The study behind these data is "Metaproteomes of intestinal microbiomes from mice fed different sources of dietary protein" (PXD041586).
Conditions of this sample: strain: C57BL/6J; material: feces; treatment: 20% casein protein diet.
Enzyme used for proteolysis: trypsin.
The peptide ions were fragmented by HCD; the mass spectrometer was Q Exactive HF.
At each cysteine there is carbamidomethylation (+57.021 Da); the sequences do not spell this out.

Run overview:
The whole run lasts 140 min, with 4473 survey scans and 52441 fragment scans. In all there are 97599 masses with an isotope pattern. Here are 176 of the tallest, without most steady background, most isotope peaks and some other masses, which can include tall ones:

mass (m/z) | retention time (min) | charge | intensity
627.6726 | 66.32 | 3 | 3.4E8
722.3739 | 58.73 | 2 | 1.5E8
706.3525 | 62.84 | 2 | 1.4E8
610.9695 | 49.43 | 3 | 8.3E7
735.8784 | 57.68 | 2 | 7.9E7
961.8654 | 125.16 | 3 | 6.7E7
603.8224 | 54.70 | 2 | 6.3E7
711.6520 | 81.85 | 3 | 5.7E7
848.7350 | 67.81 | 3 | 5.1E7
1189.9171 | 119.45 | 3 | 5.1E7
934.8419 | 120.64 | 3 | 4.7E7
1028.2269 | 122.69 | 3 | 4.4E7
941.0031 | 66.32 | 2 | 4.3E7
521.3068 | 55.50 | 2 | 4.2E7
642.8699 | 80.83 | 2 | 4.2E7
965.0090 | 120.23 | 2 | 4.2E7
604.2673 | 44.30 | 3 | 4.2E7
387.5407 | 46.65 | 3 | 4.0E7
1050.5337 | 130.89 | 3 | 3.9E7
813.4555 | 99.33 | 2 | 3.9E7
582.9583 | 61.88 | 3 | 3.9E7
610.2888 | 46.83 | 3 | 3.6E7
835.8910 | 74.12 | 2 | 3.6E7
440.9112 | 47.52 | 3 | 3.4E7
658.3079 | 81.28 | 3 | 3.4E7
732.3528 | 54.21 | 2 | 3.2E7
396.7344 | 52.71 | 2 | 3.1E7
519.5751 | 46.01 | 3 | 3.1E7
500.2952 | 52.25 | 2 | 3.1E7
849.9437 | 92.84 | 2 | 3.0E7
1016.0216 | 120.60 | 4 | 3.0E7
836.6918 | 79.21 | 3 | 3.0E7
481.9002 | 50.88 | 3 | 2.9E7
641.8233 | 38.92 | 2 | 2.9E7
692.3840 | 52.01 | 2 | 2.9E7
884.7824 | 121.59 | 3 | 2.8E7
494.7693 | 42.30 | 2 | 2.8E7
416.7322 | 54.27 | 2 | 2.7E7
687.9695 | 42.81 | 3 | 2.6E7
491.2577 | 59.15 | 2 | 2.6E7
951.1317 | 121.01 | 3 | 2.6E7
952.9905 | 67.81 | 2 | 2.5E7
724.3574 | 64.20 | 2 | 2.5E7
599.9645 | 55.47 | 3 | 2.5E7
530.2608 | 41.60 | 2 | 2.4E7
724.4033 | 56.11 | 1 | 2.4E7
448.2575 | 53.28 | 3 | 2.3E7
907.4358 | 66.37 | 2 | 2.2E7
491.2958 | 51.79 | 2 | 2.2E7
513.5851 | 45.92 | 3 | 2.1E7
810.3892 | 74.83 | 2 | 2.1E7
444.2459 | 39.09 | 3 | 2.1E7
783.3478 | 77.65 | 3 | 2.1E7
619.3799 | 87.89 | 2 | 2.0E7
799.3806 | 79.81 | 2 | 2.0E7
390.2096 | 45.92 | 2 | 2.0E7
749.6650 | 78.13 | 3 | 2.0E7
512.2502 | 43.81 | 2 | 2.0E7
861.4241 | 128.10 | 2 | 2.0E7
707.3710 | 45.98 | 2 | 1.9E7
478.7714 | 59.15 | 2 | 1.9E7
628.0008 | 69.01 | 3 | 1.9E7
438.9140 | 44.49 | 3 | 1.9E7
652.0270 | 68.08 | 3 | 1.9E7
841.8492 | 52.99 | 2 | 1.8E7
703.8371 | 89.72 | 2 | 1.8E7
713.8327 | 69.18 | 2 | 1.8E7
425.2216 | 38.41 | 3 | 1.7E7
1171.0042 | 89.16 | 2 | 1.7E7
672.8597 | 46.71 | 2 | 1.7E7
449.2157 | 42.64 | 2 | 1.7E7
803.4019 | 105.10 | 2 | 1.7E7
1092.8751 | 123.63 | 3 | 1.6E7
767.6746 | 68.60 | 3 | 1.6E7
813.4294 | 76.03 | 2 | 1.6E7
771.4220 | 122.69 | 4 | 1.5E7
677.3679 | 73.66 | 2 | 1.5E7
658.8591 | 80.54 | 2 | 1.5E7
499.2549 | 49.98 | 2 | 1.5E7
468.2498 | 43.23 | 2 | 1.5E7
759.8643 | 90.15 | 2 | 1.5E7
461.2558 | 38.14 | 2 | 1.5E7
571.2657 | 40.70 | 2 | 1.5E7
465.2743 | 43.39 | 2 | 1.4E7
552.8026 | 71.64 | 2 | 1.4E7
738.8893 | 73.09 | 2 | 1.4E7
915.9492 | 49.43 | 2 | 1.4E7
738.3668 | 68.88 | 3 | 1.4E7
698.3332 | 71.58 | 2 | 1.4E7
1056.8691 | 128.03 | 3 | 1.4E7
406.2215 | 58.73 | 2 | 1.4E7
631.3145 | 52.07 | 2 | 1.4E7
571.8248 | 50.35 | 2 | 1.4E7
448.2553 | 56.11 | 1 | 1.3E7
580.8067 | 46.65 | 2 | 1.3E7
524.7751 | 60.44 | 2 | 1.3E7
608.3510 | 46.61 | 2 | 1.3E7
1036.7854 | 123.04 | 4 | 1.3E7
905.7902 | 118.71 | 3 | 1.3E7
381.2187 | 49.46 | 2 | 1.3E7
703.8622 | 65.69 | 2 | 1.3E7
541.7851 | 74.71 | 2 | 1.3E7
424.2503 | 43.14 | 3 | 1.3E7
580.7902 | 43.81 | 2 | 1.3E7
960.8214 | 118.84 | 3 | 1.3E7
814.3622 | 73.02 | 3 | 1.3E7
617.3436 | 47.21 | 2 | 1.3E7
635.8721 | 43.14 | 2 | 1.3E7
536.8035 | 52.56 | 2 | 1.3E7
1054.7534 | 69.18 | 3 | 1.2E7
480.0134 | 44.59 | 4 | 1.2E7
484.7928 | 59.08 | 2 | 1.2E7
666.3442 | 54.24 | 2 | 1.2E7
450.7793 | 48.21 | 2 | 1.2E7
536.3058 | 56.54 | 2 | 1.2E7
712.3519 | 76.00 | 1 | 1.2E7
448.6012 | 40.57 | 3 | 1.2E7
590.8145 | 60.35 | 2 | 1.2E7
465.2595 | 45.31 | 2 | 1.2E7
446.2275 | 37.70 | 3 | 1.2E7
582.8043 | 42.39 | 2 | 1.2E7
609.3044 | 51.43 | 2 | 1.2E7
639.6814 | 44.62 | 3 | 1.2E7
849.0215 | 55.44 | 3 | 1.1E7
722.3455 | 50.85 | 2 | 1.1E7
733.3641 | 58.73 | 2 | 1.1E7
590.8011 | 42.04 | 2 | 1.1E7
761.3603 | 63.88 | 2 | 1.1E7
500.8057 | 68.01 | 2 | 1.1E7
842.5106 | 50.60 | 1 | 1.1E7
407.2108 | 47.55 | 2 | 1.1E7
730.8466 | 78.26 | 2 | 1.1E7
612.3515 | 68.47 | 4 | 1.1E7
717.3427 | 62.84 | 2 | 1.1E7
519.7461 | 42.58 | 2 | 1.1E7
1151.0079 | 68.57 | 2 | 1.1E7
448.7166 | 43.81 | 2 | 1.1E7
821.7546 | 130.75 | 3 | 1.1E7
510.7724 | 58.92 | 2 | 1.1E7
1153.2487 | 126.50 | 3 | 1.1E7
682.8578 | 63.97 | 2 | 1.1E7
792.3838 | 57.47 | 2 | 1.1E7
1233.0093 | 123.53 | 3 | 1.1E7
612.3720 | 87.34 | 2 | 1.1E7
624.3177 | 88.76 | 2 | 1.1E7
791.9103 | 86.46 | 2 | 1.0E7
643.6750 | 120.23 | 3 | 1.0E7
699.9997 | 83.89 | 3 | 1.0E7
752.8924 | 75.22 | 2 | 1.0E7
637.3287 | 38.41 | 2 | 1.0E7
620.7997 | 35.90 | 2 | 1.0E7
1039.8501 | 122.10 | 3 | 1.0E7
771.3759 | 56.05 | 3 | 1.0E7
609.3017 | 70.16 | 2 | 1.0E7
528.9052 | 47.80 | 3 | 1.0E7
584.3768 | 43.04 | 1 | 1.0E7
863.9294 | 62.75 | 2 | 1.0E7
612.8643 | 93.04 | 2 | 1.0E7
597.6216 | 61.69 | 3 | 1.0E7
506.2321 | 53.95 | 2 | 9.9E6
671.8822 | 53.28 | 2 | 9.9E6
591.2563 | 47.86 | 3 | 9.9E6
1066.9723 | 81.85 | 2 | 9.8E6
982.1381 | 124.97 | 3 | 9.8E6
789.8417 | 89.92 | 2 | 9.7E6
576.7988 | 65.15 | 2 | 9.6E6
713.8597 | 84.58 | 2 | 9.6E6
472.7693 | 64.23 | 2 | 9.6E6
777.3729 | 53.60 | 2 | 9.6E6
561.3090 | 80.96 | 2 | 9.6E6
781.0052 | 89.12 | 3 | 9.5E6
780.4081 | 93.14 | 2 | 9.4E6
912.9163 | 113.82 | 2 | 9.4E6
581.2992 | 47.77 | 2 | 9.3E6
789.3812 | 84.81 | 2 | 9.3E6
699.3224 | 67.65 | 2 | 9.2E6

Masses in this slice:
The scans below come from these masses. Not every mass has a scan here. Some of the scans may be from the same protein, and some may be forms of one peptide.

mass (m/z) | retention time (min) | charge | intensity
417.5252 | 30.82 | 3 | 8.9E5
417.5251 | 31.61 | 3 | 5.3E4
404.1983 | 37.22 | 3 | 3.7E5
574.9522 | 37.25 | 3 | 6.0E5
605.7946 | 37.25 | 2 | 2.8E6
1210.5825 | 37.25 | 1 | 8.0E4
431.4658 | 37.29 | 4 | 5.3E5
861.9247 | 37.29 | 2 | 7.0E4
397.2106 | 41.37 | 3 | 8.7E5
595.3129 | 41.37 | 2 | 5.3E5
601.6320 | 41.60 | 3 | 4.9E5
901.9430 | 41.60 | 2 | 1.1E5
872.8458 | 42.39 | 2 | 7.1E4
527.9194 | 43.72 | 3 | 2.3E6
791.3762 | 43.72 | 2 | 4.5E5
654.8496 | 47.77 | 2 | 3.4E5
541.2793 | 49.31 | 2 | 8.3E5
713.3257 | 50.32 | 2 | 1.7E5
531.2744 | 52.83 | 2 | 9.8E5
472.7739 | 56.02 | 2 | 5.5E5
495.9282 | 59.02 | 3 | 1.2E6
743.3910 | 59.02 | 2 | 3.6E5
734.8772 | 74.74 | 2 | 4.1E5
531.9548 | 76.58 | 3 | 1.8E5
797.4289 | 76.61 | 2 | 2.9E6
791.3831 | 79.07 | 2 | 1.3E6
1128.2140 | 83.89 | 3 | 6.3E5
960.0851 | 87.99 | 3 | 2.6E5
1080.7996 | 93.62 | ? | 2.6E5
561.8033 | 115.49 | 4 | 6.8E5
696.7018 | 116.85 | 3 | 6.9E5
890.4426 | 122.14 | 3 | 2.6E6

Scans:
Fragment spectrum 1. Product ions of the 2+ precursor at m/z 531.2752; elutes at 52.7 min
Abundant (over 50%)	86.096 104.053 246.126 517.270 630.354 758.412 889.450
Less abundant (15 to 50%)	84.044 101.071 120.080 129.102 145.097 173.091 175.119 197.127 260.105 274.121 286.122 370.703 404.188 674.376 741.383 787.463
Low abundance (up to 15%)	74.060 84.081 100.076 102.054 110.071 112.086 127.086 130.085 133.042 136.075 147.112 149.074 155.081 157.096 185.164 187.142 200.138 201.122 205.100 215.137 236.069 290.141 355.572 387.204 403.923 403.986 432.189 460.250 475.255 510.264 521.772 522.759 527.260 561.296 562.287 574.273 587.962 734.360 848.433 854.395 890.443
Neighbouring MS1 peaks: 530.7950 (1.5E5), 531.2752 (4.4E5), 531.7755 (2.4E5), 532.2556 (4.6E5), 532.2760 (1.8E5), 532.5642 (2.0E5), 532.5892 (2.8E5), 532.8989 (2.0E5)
Fragment assignments:
| m/z | ion |
|---|---|
| 175.119 | y(1) +R |
| 290.141 | y(2) +D |
| 404.188 | y(3) +N |
| 517.270 | y(4) +L |
| 630.354 | y(5) +I |
| 758.412 | y(6) +Q |
| 889.450 | y(7) +M |
| 173.091 | b(2) +AT |
| 432.189 | b(4) +MQ |
| 741.383 | y(6)-NH3 |
| 370.703 | y(6)-H2O^2 |
| 155.081 | b(2)-H2O |
| 286.122 | b(3)-H2O |
| 527.260 | b(5)-H2O |
| 145.097 | a(2) |
| 522.759 | p-NH3^2 |
| 260.105 | int MQ |
| 74.060 | imm. T |
| 84.044 | imm. Q-NH3 |
| 86.096 | imm. L/I |
| 101.071 | imm. Q |
| 104.053 | imm. M |
| 112.086 | imm. R-NH3 |
Interpretation: ATMQILNDR
How sure: 0.99
Source protein: Keratin, type I cuticular Ha6 (Krt36, B1AQ75, Mus musculus) (or a close relative), a common contaminant

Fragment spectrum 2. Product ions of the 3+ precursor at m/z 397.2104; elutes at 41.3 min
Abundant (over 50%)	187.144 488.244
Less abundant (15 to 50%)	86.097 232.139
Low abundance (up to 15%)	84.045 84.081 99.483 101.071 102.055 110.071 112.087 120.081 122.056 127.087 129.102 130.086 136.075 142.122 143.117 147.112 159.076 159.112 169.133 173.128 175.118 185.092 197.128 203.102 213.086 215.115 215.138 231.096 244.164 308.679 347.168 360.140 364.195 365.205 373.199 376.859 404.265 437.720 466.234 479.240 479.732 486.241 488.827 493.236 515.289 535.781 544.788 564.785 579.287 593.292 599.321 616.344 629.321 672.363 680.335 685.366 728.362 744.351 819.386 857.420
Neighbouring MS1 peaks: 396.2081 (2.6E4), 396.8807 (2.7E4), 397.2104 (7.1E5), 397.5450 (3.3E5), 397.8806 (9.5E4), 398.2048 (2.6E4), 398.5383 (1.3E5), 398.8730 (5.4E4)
Fragment assignments:
| m/z | ion |
|---|---|
| 175.118 | y(1) +R |
| 232.139 | y(2) +G |
| 347.168 | y(3) +D |
| 616.344 | y(5) +IR |
| 308.679 | y(5)^2 |
| 373.199 | y(6)^2 +E |
| 437.720 | y(7)^2 +E |
| 488.244 | y(8)^2 +T |
| 544.788 | y(9)^2 +I |
| 215.138 | b(2) +TI |
| 215.115 | y(2)-NH3 |
| 486.241 | y(4)-NH3 |
| 599.321 | y(5)-NH3 |
| 728.362 | y(6)-NH3 |
| 364.195 | y(6)-H2O^2 |
| 479.240 | y(8)-H2O^2 |
| 479.732 | y(8)-NH3^2 |
| 535.781 | y(9)-H2O^2 |
| 197.128 | b(2)-H2O |
| 187.144 | a(2) |
| 203.102 | int TE-CO |
| 213.086 | int TE-H2O |
| 231.096 | int TE |
| 360.140 | int TEE |
| 84.045 | imm. E-H2O |
| 86.097 | imm. L/I |
| 102.055 | imm. E |
| 112.087 | imm. R-NH3 |
Interpretation: TITEEIRDGR
How sure: 0.99
Source protein: Keratin, type I cuticular Ha6 (Krt36, B1AQ75, Mus musculus) (or a close relative), a common contaminant

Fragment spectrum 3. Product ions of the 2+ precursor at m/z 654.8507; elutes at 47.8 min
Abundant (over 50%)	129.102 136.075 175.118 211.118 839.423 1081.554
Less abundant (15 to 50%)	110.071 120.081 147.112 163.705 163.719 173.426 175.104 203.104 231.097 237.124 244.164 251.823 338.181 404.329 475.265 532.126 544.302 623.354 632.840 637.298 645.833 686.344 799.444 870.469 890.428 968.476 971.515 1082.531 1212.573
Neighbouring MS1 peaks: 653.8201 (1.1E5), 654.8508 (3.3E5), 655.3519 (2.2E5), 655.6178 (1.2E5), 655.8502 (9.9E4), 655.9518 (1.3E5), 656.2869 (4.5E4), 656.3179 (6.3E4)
Fragment assignments:
| m/z | ion |
|---|---|
| 175.118 | y(1) +R |
| 338.181 | y(2) +Y |
| 623.354 | y(5) +IAT |
| 839.423 | y(7) +SE |
| 968.476 | y(8) +E |
| 1081.554 | y(9) +L |
| 686.344 | b(6) |
| 799.444 | b(7) +I |
| 870.469 | b(8) +A |
| 971.515 | b(9) +T |
| 211.118 | b(2)-NH3 |
| 645.833 | p-H2O^2 |
| 136.075 | imm. Y |
Interpretation: ARLESEIATYR
How sure: 0.99
Source protein: Keratin, type I cuticular Ha6 (Krt36, B1AQ75, Mus musculus) (or a close relative), a common contaminant

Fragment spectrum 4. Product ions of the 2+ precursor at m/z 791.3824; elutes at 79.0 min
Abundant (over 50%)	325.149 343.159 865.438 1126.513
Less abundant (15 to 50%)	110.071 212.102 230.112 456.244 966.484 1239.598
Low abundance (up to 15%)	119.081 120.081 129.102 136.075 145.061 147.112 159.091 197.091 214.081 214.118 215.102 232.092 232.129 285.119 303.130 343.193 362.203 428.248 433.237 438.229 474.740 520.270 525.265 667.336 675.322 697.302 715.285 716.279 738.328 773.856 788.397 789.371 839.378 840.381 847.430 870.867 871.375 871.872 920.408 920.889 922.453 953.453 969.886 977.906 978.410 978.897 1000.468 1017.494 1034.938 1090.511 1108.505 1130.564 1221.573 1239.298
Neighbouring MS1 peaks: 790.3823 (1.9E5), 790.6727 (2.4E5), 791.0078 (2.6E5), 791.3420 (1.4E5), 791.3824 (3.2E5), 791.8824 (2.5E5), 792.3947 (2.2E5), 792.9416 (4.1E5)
Fragment assignments:
| m/z | ion |
|---|---|
| 147.112 | y(1) +K |
| 362.203 | y(4) +GSA |
| 433.237 | y(5) +A |
| 520.270 | y(6) +S |
| 667.336 | y(7) +F |
| 865.438 | y(9) +PT |
| 966.484 | y(10) +T |
| 1126.513 | y(11) +C |
| 1239.598 | y(12) +I |
| 215.102 | b(2) +[Acetyl]-AT |
| 343.159 | b(3) +Q |
| 456.244 | b(4) +I |
| 129.102 | y(1)-H2O |
| 847.430 | y(9)-H2O |
| 474.740 | y(10)-H2O^2 |
| 1108.505 | y(11)-H2O |
| 675.322 | y(13)-H2O^2 |
| 197.091 | b(2)-H2O |
| 325.149 | b(3)-H2O |
| 438.229 | b(4)-H2O |
| 428.248 | a(4) |
| 145.061 | int GS |
| 212.102 | int TQ-H2O |
| 230.112 | int TQ |
| 303.130 | int SAGS |
| 343.193 | int TQI |
| 120.081 | imm. F |
Interpretation: [Acetyl]-ATQICTPTFSAGSAK
How sure: 0.99
Source protein: Keratin, type I cuticular Ha6 (Krt36, B1AQ75, Mus musculus) (or a close relative), a common contaminant

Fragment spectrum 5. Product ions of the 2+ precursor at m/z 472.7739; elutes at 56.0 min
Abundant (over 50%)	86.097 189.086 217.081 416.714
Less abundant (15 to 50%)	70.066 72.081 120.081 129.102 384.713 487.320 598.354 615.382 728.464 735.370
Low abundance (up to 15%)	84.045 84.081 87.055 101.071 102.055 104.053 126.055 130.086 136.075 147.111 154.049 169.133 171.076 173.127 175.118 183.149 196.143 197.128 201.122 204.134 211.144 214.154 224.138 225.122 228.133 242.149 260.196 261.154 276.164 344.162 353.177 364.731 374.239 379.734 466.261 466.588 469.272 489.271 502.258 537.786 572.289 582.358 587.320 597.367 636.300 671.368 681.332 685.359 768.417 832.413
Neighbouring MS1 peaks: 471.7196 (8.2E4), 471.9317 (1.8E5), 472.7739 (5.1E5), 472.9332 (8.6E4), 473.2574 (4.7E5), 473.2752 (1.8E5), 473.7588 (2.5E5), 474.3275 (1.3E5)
Fragment assignments: nothing assigned
Interpretation: not identified

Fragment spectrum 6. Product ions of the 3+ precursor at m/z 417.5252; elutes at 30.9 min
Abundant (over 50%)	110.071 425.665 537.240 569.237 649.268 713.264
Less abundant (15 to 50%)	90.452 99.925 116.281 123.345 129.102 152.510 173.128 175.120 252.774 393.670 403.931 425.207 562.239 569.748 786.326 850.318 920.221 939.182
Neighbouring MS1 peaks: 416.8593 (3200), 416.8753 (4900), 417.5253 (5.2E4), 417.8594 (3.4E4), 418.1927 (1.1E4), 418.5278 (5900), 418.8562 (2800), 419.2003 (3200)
Fragment assignments:
| m/z | ion |
|---|---|
| 175.120 | y(1) +R |
| 713.264 | y(6) |
| 850.318 | y(7) +H |
| 425.665 | y(7)^2 |
| 569.237 | y(10)^2 +SSI |
| 562.239 | y(5)-CH4SO |
| 649.268 | y(6)-CH4SO |
| 786.326 | y(7)-CH4SO |
| 537.240 | y(10)-CH4SO^2 |
| 173.128 | a(2) |
| 425.207 | int SSIH |
| 110.071 | imm. H |
Interpretation: ISSIHSM[Oxidation]GSCR
How sure: 0.80
Source protein: Keratin, type I cuticular Ha6 (Krt36, B1AQ75, Mus musculus) (or a close relative), a common contaminant, if the peptide is right

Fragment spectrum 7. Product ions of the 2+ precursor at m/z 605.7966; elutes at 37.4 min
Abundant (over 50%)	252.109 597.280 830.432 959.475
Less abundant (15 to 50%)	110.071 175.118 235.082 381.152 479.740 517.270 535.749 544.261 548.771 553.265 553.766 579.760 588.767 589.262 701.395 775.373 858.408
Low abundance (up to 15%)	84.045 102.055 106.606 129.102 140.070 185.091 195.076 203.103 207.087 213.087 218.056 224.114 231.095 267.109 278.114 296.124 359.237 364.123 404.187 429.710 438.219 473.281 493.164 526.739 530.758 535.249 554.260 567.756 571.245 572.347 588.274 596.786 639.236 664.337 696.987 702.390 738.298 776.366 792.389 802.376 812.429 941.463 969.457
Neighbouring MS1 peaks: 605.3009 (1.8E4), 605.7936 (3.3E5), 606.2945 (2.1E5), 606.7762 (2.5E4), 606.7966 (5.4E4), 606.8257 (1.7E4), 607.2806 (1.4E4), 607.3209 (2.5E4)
Fragment assignments:
| m/z | ion |
|---|---|
| 175.118 | y(1) +R |
| 359.237 | y(3) +AL |
| 473.281 | y(4) +N |
| 572.347 | y(5) +V |
| 701.395 | y(6) +E |
| 830.432 | y(7) +E |
| 959.475 | y(8) +E |
| 548.771 | y(9)^2 +H |
| 252.109 | b(2) +NH |
| 381.152 | b(3) +E |
| 639.236 | b(5) +EE |
| 738.298 | b(6) +V |
| 812.429 | y(7)-H2O |
| 941.463 | y(8)-H2O |
| 235.082 | b(2)-NH3 |
| 364.123 | b(3)-NH3 |
| 493.164 | b(4)-NH3 |
| 224.114 | a(2) |
| 596.786 | p-H2O^2 |
| 597.280 | p-NH3^2 |
| 267.109 | int HE |
| 84.045 | imm. E-H2O |
| 102.055 | imm. E |
| 110.071 | imm. H |
Interpretation: NHEEEVNALR
How sure: 0.99
Source protein: Keratin, type I cuticular Ha6 (Krt36, B1AQ75, Mus musculus) (or a close relative), a common contaminant

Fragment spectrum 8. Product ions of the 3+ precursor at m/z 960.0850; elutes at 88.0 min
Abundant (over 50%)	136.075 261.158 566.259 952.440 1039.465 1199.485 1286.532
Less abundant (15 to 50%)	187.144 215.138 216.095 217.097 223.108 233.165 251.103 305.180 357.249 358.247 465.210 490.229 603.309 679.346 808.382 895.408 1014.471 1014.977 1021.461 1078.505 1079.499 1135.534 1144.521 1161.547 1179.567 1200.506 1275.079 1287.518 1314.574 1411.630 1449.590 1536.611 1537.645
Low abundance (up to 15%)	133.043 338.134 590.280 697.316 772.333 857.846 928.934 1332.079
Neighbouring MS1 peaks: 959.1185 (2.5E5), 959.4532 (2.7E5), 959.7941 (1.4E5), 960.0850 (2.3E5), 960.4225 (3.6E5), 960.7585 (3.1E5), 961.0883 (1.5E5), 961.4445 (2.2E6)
Fragment assignments:
| m/z | ion |
|---|---|
| 305.180 | y(3) +SAK |
| 465.210 | y(4) +C |
| 566.259 | y(5) +T |
| 679.346 | y(6) +I |
| 808.382 | y(7) +E |
| 895.408 | y(8) +S |
| 952.440 | y(9) +G |
| 1039.465 | y(10) +S |
| 1199.485 | y(11) +C |
| 1286.532 | y(12) +S |
| 1449.590 | y(13) +Y |
| 1536.611 | y(14) +S |
| 261.158 | b(2) +FL |
| 603.309 | b(5) +IDN |
| 1078.505 | b(9) |
| 1179.567 | b(10) +T |
| 1021.461 | y(10)-H2O |
| 1161.547 | b(10)-H2O |
| 1411.630 | b(12)-H2O |
| 233.165 | a(2) |
| 187.144 | int IT-CO |
| 215.138 | int IT |
| 216.095 | int TN |
| 223.108 | int YS-CO |
| 251.103 | int YS |
| 338.134 | int SYS |
| 133.043 | imm. C(cam) |
| 136.075 | imm. Y |
Interpretation: FLIDNPYTNTYSYSCSGSEITCSAK
How sure: 0.90
Source protein: Phospholipase A2 (Pla2g1b, Q9Z0Y2, Mus musculus)

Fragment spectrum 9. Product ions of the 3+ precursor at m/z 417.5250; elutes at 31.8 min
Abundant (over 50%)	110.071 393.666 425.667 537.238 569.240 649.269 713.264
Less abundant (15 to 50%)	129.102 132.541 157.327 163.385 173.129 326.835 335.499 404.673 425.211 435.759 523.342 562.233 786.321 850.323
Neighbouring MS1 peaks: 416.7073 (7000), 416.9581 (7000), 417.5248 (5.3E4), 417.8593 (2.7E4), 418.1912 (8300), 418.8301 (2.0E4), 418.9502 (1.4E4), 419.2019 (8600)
Fragment assignments:
| m/z | ion |
|---|---|
| 713.264 | y(6) |
| 850.323 | y(7) +H |
| 425.667 | y(7)^2 |
| 569.240 | y(10)^2 +SSI |
| 649.269 | y(6)-CH4SO |
| 393.666 | y(7)-CH4SO^2 |
| 173.129 | a(2) |
| 110.071 | imm. H |
Interpretation: ISSIHSM[Oxidation]GSCR
How sure: 0.65
Source protein: Keratin, type I cuticular Ha6 (Krt36, B1AQ75, Mus musculus) (or a close relative), a common contaminant, if the peptide is right

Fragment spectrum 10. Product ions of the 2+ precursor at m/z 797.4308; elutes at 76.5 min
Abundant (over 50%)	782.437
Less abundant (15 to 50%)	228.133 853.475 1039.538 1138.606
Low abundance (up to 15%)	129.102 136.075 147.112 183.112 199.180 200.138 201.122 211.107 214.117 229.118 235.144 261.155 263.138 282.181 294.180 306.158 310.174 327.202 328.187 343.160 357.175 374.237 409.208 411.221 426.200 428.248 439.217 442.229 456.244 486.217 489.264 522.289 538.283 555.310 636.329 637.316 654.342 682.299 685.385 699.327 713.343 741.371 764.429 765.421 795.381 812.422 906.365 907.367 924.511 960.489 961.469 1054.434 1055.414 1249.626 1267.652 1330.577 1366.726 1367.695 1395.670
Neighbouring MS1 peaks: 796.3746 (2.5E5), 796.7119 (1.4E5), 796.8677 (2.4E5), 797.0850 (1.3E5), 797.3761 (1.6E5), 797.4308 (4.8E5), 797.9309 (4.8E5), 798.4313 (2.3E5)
Fragment assignments:
| m/z | ion |
|---|---|
| 147.112 | y(1) +K |
| 261.155 | y(2) +N |
| 374.237 | y(3) +L |
| 489.264 | y(4) +D |
| 685.385 | y(6) +PV |
| 782.437 | y(7) +P |
| 853.475 | y(8) +A |
| 924.511 | y(9) +A |
| 1039.538 | y(10) +D |
| 1138.606 | y(11) +V |
| 1267.652 | y(12) +E |
| 1366.726 | y(13) +V |
| 228.133 | b(2) +LN |
| 327.202 | b(3) +V |
| 456.244 | b(4) +E |
| 555.310 | b(5) +V |
| 741.371 | b(7) +DA |
| 129.102 | y(1)-H2O |
| 764.429 | y(7)-H2O |
| 1249.626 | y(12)-H2O |
| 211.107 | b(2)-NH3 |
| 310.174 | b(3)-NH3 |
| 439.217 | b(4)-NH3 |
| 538.283 | b(5)-NH3 |
| 795.381 | b(8)-NH3 |
| 200.138 | a(2) |
| 428.248 | a(4) |
| 201.122 | int VE-CO |
| 214.117 | int NV |
| 229.118 | int VE |
| 294.180 | int PPV |
| 328.187 | int VEV |
| 343.160 | int NVE |
| 357.175 | int VDAA |
| 409.208 | int PPVD |
| 442.229 | int NVEV |
| 522.289 | int PPVDL |
| 636.329 | int PPVDLN |
Interpretation: LNVEVDAAPPVDLNK
How sure: 0.99
Source protein: Keratin, type I cuticular Ha6 (Krt36, B1AQ75, Mus musculus) (or a close relative), a common contaminant

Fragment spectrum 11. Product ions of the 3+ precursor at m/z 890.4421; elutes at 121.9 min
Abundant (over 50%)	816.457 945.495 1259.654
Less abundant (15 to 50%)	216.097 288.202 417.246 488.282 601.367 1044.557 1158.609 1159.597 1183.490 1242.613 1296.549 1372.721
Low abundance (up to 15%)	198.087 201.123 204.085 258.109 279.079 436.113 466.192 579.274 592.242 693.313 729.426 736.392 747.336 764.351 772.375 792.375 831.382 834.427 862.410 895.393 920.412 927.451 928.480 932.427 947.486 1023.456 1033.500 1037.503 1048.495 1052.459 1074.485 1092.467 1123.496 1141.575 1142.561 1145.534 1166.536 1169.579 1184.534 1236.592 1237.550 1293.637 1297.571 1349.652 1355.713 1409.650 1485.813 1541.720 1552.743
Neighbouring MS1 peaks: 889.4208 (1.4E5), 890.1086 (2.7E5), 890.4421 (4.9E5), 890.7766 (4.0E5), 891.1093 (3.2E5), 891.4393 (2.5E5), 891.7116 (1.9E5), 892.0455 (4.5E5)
Fragment assignments:
| m/z | ion |
|---|---|
| 288.202 | y(2) +IR |
| 417.246 | y(3) +E |
| 488.282 | y(4) +A |
| 601.367 | y(5) +L |
| 729.426 | y(6) +Q |
| 816.457 | y(7) +S |
| 945.495 | y(8) +E |
| 1044.557 | y(9) +V |
| 1158.609 | y(10) +N |
| 1259.654 | y(11) +T |
| 1372.721 | y(12) +I |
| 1485.813 | y(13) +L |
| 466.192 | b(4) |
| 579.274 | b(5) +L |
| 764.351 | b(7) +GQ |
| 895.393 | b(8) +M |
| 1023.456 | b(9) +Q |
| 1183.490 | b(10) +C |
| 1296.549 | b(11) +L |
| 1409.650 | b(12) +I |
| 928.480 | y(8)-NH3 |
| 1141.575 | y(10)-NH3 |
| 1242.613 | y(11)-NH3 |
| 1355.713 | y(12)-NH3 |
| 747.336 | b(7)-NH3 |
| 198.087 | int SQ-H2O |
| 216.097 | int SQ |
Interpretation: YSSQLGQMQCLITNVESQLAEIR as its M+1 isotope
How sure: 0.99
Source protein: Keratin, type I cuticular Ha6 (Krt36, B1AQ75, Mus musculus) (or a close relative), a common contaminant

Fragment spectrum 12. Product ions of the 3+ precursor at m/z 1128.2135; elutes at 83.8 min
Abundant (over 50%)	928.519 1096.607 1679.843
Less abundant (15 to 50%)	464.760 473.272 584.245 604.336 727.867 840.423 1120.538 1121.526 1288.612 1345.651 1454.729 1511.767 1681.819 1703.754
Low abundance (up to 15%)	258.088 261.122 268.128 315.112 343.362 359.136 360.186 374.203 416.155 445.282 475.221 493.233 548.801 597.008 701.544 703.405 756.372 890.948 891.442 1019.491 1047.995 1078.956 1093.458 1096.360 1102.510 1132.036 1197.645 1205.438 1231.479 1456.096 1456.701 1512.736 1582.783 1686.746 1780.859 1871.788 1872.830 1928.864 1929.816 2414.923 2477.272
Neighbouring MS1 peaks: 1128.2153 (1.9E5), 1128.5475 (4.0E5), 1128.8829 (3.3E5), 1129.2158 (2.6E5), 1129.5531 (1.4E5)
Fragment assignments:
| m/z | ion |
|---|---|
| 604.336 | y(5) |
| 703.405 | y(6) +V |
| 928.519 | y(8) +PQ |
| 464.760 | y(8)^2 |
| 1096.607 | y(10) +PA |
| 548.801 | y(10)^2 |
| 1197.645 | y(11) +T |
| 1454.729 | y(13) +PC |
| 727.867 | y(13)^2 |
| 1511.767 | y(14) +G |
| 756.372 | y(14)^2 |
| 1582.783 | y(15) +A |
| 1679.843 | y(16) +P |
| 840.423 | y(16)^2 |
| 1780.859 | y(17) +T |
| 890.948 | y(17)^2 |
| 1047.995 | y(20)^2 +GPC |
| 1132.036 | y(22)^2 +PA |
| 360.186 | b(3) +VPY |
| 473.272 | b(4) +I |
| 1019.491 | b(9) |
| 1120.538 | b(10) +T |
| 1288.612 | b(12) +PA |
| 1345.651 | b(13) +G |
| 1703.754 | b(16) +PCT |
| 1928.864 | b(19) +PAG |
| 1102.510 | b(10)-H2O |
| 258.088 | int PC |
| 261.122 | int PY |
| 315.112 | int GPC |
| 359.136 | int CTP |
| 374.203 | int PYI |
| 416.155 | int GPCT |
| 584.245 | int PAGPCT |
| 891.442 | y(17)^2 isotope |
Interpretation: VPYIPSTTCTPAGPCTPAGPCTPAPQVSTQIR
How sure: 0.99
Source protein: Keratin, type I cuticular Ha6 (Krt36, B1AQ75, Mus musculus) (or a close relative), a common contaminant

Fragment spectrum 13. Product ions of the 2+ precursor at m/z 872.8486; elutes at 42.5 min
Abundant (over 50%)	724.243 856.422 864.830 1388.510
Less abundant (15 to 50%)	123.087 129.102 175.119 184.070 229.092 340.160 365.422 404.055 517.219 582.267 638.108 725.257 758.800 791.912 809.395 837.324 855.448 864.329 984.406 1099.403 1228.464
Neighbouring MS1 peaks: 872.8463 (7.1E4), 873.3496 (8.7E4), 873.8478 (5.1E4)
Fragment assignments:
| m/z | ion |
|---|---|
| 175.119 | y(1) +R |
| 724.243 | y(5) |
| 837.324 | y(6) +I |
| 984.406 | y(7) +F |
| 1228.464 | y(9) +ED |
| 1388.510 | y(10) +C |
| 758.800 | y(11)^2 +K |
| 229.092 | b(2) +NN |
| 517.219 | b(4) +KC |
| 340.160 | b(3)-NH3 |
| 864.329 | p-NH3^2 |
| 864.830 | p-NH3^2 isotope |
Interpretation: NNKCEDFICNCDR
How sure: 0.99
Source protein: Phospholipase A2 (Pla2g1b, Q9Z0Y2, Mus musculus)

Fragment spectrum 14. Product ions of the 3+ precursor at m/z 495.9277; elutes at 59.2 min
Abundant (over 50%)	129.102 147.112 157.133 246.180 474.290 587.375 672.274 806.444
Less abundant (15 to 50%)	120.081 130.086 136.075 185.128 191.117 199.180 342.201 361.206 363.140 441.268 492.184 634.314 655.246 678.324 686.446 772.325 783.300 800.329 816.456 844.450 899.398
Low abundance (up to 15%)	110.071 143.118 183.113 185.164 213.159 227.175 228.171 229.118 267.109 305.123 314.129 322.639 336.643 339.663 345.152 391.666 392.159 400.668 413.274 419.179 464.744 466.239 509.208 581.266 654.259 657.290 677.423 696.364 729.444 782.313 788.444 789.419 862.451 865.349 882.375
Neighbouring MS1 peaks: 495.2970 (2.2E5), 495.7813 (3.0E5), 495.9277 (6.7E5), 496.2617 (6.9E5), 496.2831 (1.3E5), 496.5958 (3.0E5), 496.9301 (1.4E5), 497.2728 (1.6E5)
Fragment assignments:
| m/z | ion |
|---|---|
| 147.112 | y(1) +K |
| 246.180 | y(2) +V |
| 361.206 | y(3) +D |
| 474.290 | y(4) +L |
| 587.375 | y(5) +L |
| 686.446 | y(6) +V |
| 509.208 | b(4) |
| 672.274 | b(5) +Y |
| 336.643 | b(5)^2 |
| 800.329 | b(6) +Q |
| 400.668 | b(6)^2 |
| 899.398 | b(7) +V |
| 129.102 | y(1)-H2O |
| 130.086 | y(1)-NH3 |
| 228.171 | y(2)-H2O |
| 363.140 | b(3)-NH3 |
| 492.184 | b(4)-NH3 |
| 654.259 | b(5)-H2O |
| 655.246 | b(5)-NH3 |
| 782.313 | b(6)-H2O |
| 783.300 | b(6)-NH3 |
| 391.666 | b(6)-H2O^2 |
| 392.159 | b(6)-NH3^2 |
| 882.375 | b(7)-NH3 |
| 185.164 | int VL-CO |
| 199.180 | int LL-CO |
| 213.159 | int VL |
| 227.175 | int LL |
| 229.118 | int LD |
| 267.109 | int HE |
| 342.201 | int LLD |
| 441.268 | int VLLD |
| 110.071 | imm. H |
| 136.075 | imm. Y |
Interpretation: QNHEYQVLLDVK
How sure: 0.99
Source protein: Keratin, type I cuticular Ha6 (Krt36, B1AQ75, Mus musculus) (or a close relative), a common contaminant

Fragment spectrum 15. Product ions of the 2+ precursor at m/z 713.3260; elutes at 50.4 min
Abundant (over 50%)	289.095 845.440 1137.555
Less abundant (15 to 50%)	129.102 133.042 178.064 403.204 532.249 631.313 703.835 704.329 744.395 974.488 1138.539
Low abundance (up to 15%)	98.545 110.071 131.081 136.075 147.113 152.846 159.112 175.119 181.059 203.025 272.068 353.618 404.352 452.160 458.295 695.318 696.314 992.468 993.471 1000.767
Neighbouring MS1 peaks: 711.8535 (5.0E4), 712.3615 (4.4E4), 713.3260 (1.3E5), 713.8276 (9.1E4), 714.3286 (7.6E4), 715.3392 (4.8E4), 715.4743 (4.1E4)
Fragment assignments:
| m/z | ion |
|---|---|
| 175.119 | y(1) +R |
| 403.204 | y(3) +NN |
| 532.249 | y(4) +E |
| 631.313 | y(5) +V |
| 744.395 | y(6) +L |
| 845.440 | y(7) +T |
| 974.488 | y(8) +E |
| 1137.555 | y(9) +Y |
| 289.095 | b(2) +CQ |
| 452.160 | b(3) +Y |
| 272.068 | b(2)-NH3 |
| 133.042 | a(1) |
| 704.329 | p-H2O^2 |
| 136.075 | imm. Y |
Interpretation: CQYETLVENNR
How sure: 0.99
Source protein: Keratin, type I cuticular Ha6 (Krt36, B1AQ75, Mus musculus) (or a close relative), a common contaminant

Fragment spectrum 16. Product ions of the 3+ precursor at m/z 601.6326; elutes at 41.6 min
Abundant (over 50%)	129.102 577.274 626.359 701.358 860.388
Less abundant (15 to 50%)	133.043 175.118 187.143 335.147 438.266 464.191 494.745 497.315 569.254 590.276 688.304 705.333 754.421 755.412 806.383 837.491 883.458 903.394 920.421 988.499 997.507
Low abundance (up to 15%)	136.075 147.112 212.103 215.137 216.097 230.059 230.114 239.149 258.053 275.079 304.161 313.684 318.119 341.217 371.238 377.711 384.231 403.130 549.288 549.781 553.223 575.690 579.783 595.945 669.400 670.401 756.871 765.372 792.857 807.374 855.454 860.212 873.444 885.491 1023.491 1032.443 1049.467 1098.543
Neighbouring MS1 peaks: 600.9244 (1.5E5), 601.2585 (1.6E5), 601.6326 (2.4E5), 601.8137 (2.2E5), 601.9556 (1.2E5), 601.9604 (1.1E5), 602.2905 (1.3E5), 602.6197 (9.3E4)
Fragment assignments:
| m/z | ion |
|---|---|
| 175.118 | y(1) +R |
| 335.147 | y(2) +C |
| 464.191 | y(3) +E |
| 577.274 | y(4) +L |
| 705.333 | y(5) +Q |
| 806.383 | y(6) +T |
| 920.421 | y(7) +N |
| 1049.467 | y(8) +E |
| 384.231 | b(3) +VRQ |
| 497.315 | b(4) +L |
| 626.359 | b(5) +E |
| 313.684 | b(5)^2 |
| 754.421 | b(6) +Q |
| 377.711 | b(6)^2 |
| 883.458 | b(7) +E |
| 997.507 | b(8) +N |
| 1098.543 | b(9) +T |
| 549.781 | b(9)^2 |
| 318.119 | y(2)-NH3 |
| 688.304 | y(5)-NH3 |
| 903.394 | y(7)-NH3 |
| 1032.443 | y(8)-NH3 |
| 239.149 | b(2)-NH3 |
| 595.945 | p-NH3^3 |
| 212.103 | int TQ-H2O |
| 216.097 | int NT |
| 230.114 | int TQ |
| 133.043 | imm. C(cam) |
Interpretation: VRQLEQENTQLECR
How sure: 0.99
Source protein: Keratin, type I cuticular Ha6 (Krt36, B1AQ75, Mus musculus) (or a close relative), a common contaminant

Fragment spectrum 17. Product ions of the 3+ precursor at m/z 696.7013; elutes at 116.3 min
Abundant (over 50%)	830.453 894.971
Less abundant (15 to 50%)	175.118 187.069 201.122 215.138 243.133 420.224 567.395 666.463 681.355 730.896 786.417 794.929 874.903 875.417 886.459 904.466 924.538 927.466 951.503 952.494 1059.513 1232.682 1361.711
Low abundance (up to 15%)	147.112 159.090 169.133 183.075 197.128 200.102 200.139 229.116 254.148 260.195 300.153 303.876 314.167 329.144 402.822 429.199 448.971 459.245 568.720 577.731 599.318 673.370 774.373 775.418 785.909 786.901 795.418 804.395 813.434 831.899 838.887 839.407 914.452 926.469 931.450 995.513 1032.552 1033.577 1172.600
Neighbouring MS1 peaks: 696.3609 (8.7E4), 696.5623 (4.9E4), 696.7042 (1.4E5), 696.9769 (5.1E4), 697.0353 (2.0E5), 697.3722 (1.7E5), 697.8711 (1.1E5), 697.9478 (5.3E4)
Fragment assignments:
| m/z | ion |
|---|---|
| 147.112 | y(1) +K |
| 260.195 | y(2) +L |
| 420.224 | y(3) +C |
| 775.418 | y(6) +ELL |
| 904.466 | y(7) +E |
| 1032.552 | y(8) +K |
| 1232.682 | y(10) +SL |
| 1361.711 | y(11) +E |
| 681.355 | y(11)^2 |
| 730.896 | y(12)^2 +V |
| 794.929 | y(13)^2 +Q |
| 830.453 | y(14)^2 +A |
| 894.971 | y(15)^2 +E |
| 951.503 | y(16)^2 +L |
| 187.069 | b(2) +AD |
| 300.153 | b(3) +L |
| 429.199 | b(4) +E |
| 886.459 | y(7)-H2O |
| 785.909 | y(13)-H2O^2 |
| 786.417 | y(13)-NH3^2 |
| 314.167 | int LEA |
| 329.144 | int EAQ |
Interpretation: ADLEAQVESLKEELLCLK
How sure: 0.99
Source protein: Keratin, type I cuticular Ha6 (Krt36, B1AQ75, Mus musculus) (or a close relative), a common contaminant

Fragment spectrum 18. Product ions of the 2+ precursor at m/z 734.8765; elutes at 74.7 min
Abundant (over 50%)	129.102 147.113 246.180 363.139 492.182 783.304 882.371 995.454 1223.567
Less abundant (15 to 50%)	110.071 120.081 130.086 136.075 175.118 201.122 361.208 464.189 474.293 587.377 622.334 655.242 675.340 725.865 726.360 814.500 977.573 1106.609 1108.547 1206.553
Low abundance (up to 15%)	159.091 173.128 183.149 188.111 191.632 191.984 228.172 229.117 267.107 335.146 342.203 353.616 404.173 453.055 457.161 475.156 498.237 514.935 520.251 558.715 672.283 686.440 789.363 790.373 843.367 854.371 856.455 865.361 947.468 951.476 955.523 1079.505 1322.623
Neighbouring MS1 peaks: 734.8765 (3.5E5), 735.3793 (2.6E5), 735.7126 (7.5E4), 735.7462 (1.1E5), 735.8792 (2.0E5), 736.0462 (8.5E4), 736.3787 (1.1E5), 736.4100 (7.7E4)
Compared with scan 14, the neutral mass is about 17.02 Da lighter. Recurring here: scan 14's y(1), y(2), y(3), y(4), y(5) and y(6). Moved by the same mass: scan 14's b(4) to 492.182, b(5) to 655.242, b(6) to 783.304, b(7) to 882.371.
Fragment assignments:
| m/z | ion |
|---|---|
| 147.113 | y(1) +K |
| 246.180 | y(2) +V |
| 361.208 | y(3) +D |
| 474.293 | y(4) +L |
| 587.377 | y(5) +L |
| 686.440 | y(6) +V |
| 814.500 | y(7) +Q |
| 977.573 | y(8) +Y |
| 1106.609 | y(9) +E |
| 622.334 | y(10)^2 +H |
| 363.139 | b(3) +[Gln->pyro-Glu]-QNH |
| 492.182 | b(4) +E |
| 655.242 | b(5) +Y |
| 783.304 | b(6) +Q |
| 882.371 | b(7) +V |
| 995.454 | b(8) +L |
| 498.237 | b(8)^2 |
| 1108.547 | b(9) +L |
| 1223.567 | b(10) +D |
| 1322.623 | b(11) +V |
| 129.102 | y(1)-H2O |
| 130.086 | y(1)-NH3 |
| 228.172 | y(2)-H2O |
| 475.156 | b(4)-NH3 |
| 865.361 | b(7)-NH3 |
| 1206.553 | b(10)-NH3 |
| 335.146 | a(3) |
| 464.189 | a(4) |
| 854.371 | a(7) |
| 725.865 | p-H2O^2 |
| 726.360 | p-NH3^2 |
| 201.122 | int LD-CO |
| 229.117 | int LD |
| 267.107 | int HE |
| 342.203 | int LLD |
| 110.071 | imm. H |
| 136.075 | imm. Y |
Interpretation: [Gln->pyro-Glu]-QNHEYQVLLDVK
How sure: 0.99
Source protein: Keratin, type I cuticular Ha6 (Krt36, B1AQ75, Mus musculus) (or a close relative), a common contaminant

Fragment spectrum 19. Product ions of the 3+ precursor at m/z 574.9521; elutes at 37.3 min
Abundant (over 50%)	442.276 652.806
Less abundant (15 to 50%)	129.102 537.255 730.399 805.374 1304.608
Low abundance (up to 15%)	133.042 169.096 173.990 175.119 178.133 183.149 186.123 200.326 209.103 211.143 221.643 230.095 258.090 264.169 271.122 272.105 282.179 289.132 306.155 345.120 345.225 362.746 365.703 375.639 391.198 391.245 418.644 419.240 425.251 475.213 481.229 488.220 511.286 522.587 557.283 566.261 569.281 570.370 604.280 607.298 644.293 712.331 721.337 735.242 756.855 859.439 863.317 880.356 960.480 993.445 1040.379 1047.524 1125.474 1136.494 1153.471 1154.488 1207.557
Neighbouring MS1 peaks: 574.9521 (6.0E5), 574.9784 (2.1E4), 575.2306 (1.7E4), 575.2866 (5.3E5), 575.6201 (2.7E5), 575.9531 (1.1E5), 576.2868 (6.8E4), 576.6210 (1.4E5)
Fragment assignments:
| m/z | ion |
|---|---|
| 175.119 | y(1) +R |
| 345.225 | y(3) +AV |
| 442.276 | y(4) +P |
| 221.643 | y(4)^2 |
| 570.370 | y(5) +K |
| 730.399 | y(6) +C |
| 365.703 | y(6)^2 |
| 859.439 | y(7) +E |
| 960.480 | y(8) +T |
| 1047.524 | y(9) +S |
| 1207.557 | y(10) +C |
| 604.280 | y(10)^2 |
| 1304.608 | y(11) +P |
| 652.806 | y(11)^2 |
| 721.337 | y(12)^2 +H |
| 481.229 | y(12)^3 |
| 756.855 | y(13)^2 +A |
| 805.374 | y(14)^2 +P |
| 537.255 | y(14)^3 |
| 211.143 | b(2) +LP |
| 282.179 | b(3) +A |
| 419.240 | b(4) +H |
| 993.445 | b(9) |
| 1153.471 | b(10) +C |
| 425.251 | y(4)-NH3 |
| 644.293 | y(11)-NH3^2 |
| 712.331 | y(12)-H2O^2 |
| 264.169 | b(3)-H2O |
| 488.220 | b(9)-H2O^2 |
| 183.149 | a(2) |
| 391.245 | a(4) |
| 1125.474 | a(10) |
| 569.281 | p-NH3^3 |
| 169.096 | int PA |
| 209.103 | int AH |
| 230.095 | int PC-CO |
| 258.090 | int PC |
| 289.132 | int CK |
| 306.155 | int PAH |
| 345.120 | int PCS |
| 735.242 | int PCSTEC |
| 133.042 | imm. C(cam) |
Interpretation: LPAHPCSTECKPAVR
How sure: 0.99
Source protein: Keratin, type I cuticular Ha6 (Krt36, B1AQ75, Mus musculus) (or a close relative), a common contaminant

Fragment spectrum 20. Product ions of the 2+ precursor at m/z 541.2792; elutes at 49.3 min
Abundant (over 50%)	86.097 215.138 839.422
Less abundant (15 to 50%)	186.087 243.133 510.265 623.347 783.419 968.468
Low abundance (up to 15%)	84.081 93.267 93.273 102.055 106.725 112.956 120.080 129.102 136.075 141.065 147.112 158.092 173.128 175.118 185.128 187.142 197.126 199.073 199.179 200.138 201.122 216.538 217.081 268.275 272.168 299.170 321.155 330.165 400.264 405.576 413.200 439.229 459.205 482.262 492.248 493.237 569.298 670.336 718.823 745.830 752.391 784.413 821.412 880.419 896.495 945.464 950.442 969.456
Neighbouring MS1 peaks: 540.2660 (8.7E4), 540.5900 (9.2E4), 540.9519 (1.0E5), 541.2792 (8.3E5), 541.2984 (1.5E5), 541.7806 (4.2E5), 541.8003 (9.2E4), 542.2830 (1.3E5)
Relative to scan 3, the neutral mass is about 227.14 Da lighter. The peaks in common include that scan's y(1), y(5), y(7) and y(8). Moved by the same mass: scan 3's b(6) to 459.205 (b(4) here).
Fragment assignments:
| m/z | ion |
|---|---|
| 175.118 | y(1) +R |
| 439.229 | y(3) +TY |
| 510.265 | y(4) +A |
| 623.347 | y(5) +I |
| 752.391 | y(6) +E |
| 839.422 | y(7) +S |
| 968.468 | y(8) +E |
| 243.133 | b(2) +LE |
| 330.165 | b(3) +S |
| 459.205 | b(4) +E |
| 158.092 | y(1)-NH3 |
| 321.155 | y(2)-NH3 |
| 493.237 | y(4)-NH3 |
| 821.412 | y(7)-H2O |
| 215.138 | a(2) |
| 185.128 | int IA |
| 217.081 | int ES |
| 86.097 | imm. L/I |
| 102.055 | imm. E |
| 136.075 | imm. Y |
Interpretation: LESEIATYR
How sure: 0.99
Source protein: Keratin, type I cuticular Ha6 (Krt36, B1AQ75, Mus musculus) (or a close relative), a common contaminant

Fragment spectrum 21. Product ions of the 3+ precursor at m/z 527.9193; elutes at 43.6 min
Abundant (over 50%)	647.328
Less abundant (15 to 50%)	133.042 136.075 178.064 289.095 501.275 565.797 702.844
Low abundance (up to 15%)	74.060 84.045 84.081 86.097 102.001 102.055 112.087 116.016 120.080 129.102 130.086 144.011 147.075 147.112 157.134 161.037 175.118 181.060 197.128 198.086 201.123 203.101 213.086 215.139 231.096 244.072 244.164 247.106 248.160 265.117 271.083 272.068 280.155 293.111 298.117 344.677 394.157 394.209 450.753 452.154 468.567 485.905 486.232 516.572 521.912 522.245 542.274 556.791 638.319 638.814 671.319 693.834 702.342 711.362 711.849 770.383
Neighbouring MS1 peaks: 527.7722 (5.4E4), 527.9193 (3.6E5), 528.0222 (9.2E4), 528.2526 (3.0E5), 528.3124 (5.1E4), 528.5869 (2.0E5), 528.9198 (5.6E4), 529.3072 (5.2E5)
Against scan 15, this peptide measures about 156.10 Da heavier. Recurring here: scan 15's b(2), b(3) and y(1).
Fragment assignments:
| m/z | ion |
|---|---|
| 175.118 | y(1) +R |
| 280.155 | y(4)^2 +NNR |
| 344.677 | y(5)^2 +E |
| 394.209 | y(6)^2 +V |
| 450.753 | y(7)^2 +L |
| 501.275 | y(8)^2 +T |
| 565.797 | y(9)^2 +E |
| 647.328 | y(10)^2 +Y |
| 711.362 | y(11)^2 +Q |
| 289.095 | b(2) +CQ |
| 452.154 | b(3) +Y |
| 542.274 | y(4)-NH3 |
| 671.319 | y(5)-NH3 |
| 770.383 | y(6)-NH3 |
| 556.791 | y(9)-H2O^2 |
| 638.319 | y(10)-H2O^2 |
| 638.814 | y(10)-NH3^2 |
| 702.844 | y(11)-NH3^2 |
| 271.083 | b(2)-H2O |
| 272.068 | b(2)-NH3 |
| 133.042 | a(1) |
| 521.912 | p-H2O^3 |
| 522.245 | p-NH3^3 |
| 197.128 | int TL-H2O |
| 203.101 | int ET-CO |
| 213.086 | int ET-H2O |
| 215.139 | int TL |
| 231.096 | int ET |
| 265.117 | int YE-CO |
| 293.111 | int YE |
| 394.157 | int YET |
| 74.060 | imm. T |
| 84.045 | imm. E-H2O |
| 86.097 | imm. L/I |
| 102.055 | imm. E |
| 112.087 | imm. R-NH3 |
| 136.075 | imm. Y |
Interpretation: CQYETLVENNRR
How sure: 0.99
Source protein: Keratin, type I cuticular Ha6 (Krt36, B1AQ75, Mus musculus) (or a close relative), a common contaminant

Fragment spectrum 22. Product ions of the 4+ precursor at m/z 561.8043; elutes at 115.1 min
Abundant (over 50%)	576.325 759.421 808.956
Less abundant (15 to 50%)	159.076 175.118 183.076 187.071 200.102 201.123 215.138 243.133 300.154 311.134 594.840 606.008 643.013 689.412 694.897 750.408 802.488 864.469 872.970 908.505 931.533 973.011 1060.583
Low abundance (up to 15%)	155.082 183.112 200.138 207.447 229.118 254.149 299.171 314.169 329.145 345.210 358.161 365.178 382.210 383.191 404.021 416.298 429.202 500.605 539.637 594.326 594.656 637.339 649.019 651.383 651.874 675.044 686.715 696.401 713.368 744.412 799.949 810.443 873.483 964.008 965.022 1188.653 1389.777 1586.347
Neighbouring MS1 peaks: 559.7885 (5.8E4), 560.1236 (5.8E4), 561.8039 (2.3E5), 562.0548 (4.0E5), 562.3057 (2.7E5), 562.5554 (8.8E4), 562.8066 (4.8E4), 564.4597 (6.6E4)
Compared with scan 17, the neutral mass is about 156.11 Da heavier. The peaks in common include that scan's b(2), b(3) and b(4). Shifted by that mass, divided by the ion's charge: that scan's y(2) to 416.298 (y(3) here), y(3) to 576.325 (y(4) here), y(6) to 931.533 (y(7) here), y(7) to 1060.583 (y(8) here), y(11)^2 to 759.421 (y(12)^2 here).
Fragment assignments:
| m/z | ion |
|---|---|
| 175.118 | y(1) +R |
| 416.298 | y(3) +LK |
| 576.325 | y(4) +C |
| 689.412 | y(5) +L |
| 345.210 | y(5)^2 |
| 802.488 | y(6) +L |
| 931.533 | y(7) +E |
| 1060.583 | y(8) +E |
| 594.840 | y(9)^2 +K |
| 651.383 | y(10)^2 +L |
| 694.897 | y(11)^2 +S |
| 759.421 | y(12)^2 +E |
| 808.956 | y(13)^2 +V |
| 539.637 | y(13)^3 |
| 908.505 | y(15)^2 +AQ |
| 606.008 | y(15)^3 |
| 973.011 | y(16)^2 +E |
| 649.019 | y(16)^3 |
| 686.715 | y(17)^3 +L |
| 187.071 | b(2) +AD |
| 300.154 | b(3) +L |
| 429.202 | b(4) +E |
| 200.138 | y(3)-NH3^2 |
| 750.408 | y(12)-H2O^2 |
| 799.949 | y(13)-H2O^2 |
| 864.469 | y(14)-NH3^2 |
| 964.008 | y(16)-H2O^2 |
| 159.076 | a(2) |
| 183.112 | int SL-H2O |
| 200.102 | int AQ |
| 201.123 | int SL |
| 215.138 | int LE-CO |
| 229.118 | int DL |
| 243.133 | int LE |
| 299.171 | int AQV |
| 311.134 | int EAQ-H2O |
| 314.169 | int LEA |
| 329.145 | int EAQ |
| 358.161 | int DLE |
Interpretation: ADLEAQVESLKEELLCLKR
How sure: 0.99
Source protein: Keratin, type I cuticular Ha6 (Krt36, B1AQ75, Mus musculus) (or a close relative), a common contaminant

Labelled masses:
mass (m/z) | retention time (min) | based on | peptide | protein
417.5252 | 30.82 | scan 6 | ISSIHSM[Oxidation]GSCR (uncertain) | Krt36 (or a close relative), a contaminant, if the peptide is right
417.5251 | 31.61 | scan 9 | ISSIHSM[Oxidation]GSCR (uncertain) | Krt36 (or a close relative), a contaminant, if the peptide is right
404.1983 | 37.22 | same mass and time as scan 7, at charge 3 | NHEEEVNALR | Krt36 (or a close relative), a contaminant
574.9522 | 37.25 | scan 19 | LPAHPCSTECKPAVR | Krt36 (or a close relative), a contaminant
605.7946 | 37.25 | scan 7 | NHEEEVNALR | Krt36 (or a close relative), a contaminant
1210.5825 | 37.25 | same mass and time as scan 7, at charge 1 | NHEEEVNALR | Krt36 (or a close relative), a contaminant
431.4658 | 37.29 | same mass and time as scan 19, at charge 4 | LPAHPCSTECKPAVR | Krt36 (or a close relative), a contaminant
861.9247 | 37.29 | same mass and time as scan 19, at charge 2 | LPAHPCSTECKPAVR | Krt36 (or a close relative), a contaminant
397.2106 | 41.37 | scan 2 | TITEEIRDGR | Krt36 (or a close relative), a contaminant
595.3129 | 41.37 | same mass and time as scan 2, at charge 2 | TITEEIRDGR | Krt36 (or a close relative), a contaminant
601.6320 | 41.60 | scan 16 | VRQLEQENTQLECR | Krt36 (or a close relative), a contaminant
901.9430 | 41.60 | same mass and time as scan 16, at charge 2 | VRQLEQENTQLECR | Krt36 (or a close relative), a contaminant
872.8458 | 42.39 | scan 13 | NNKCEDFICNCDR | Pla2g1b
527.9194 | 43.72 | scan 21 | CQYETLVENNRR | Krt36 (or a close relative), a contaminant
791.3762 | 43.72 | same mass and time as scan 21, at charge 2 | CQYETLVENNRR | Krt36 (or a close relative), a contaminant
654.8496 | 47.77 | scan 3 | ARLESEIATYR | Krt36 (or a close relative), a contaminant
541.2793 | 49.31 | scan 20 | LESEIATYR | Krt36 (or a close relative), a contaminant
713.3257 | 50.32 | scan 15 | CQYETLVENNR | Krt36 (or a close relative), a contaminant
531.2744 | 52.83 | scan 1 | ATMQILNDR | Krt36 (or a close relative), a contaminant
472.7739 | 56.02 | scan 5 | no label | -
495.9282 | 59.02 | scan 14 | QNHEYQVLLDVK | Krt36 (or a close relative), a contaminant
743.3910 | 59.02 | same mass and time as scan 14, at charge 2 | QNHEYQVLLDVK | Krt36 (or a close relative), a contaminant
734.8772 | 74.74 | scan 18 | [Gln->pyro-Glu]-QNHEYQVLLDVK | Krt36 (or a close relative), a contaminant
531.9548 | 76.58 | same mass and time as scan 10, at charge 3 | LNVEVDAAPPVDLNK | Krt36 (or a close relative), a contaminant
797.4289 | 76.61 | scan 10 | LNVEVDAAPPVDLNK | Krt36 (or a close relative), a contaminant
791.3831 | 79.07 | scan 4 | [Acetyl]-ATQICTPTFSAGSAK | Krt36 (or a close relative), a contaminant
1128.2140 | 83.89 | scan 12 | VPYIPSTTCTPAGPCTPAGPCTPAPQVSTQIR | Krt36 (or a close relative), a contaminant
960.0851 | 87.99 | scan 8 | FLIDNPYTNTYSYSCSGSEITCSAK | Pla2g1b
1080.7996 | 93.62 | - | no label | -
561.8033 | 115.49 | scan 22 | ADLEAQVESLKEELLCLKR | Krt36 (or a close relative), a contaminant
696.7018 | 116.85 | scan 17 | ADLEAQVESLKEELLCLK | Krt36 (or a close relative), a contaminant
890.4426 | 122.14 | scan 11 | YSSQLGQMQCLITNVESQLAEIR as its M+1 isotope | Krt36 (or a close relative), a contaminant

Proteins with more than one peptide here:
- Scans 1, 2, 3, 4, 7, 10, 11, 12, 14, 15, 16, 17, 18, 19, 20, 21 and 22: 16 peptides of Keratin, type I cuticular Ha6 (Krt36, B1AQ75, Mus musculus), a common contaminant. These scans cover residues 2-16, 95-103, 111-124, 211-239, 246-260, 267-278, 344-366, 372-394 and 404-460 of its 473 residues. 5 of the peptides could also come from a close relative. Scans 6 and 9 may belong here too.
- Scans 8 and 13: 2 peptides of Phospholipase A2 (Pla2g1b, Q9Z0Y2, Mus musculus). These scans cover residues 85-122 of its 146 residues.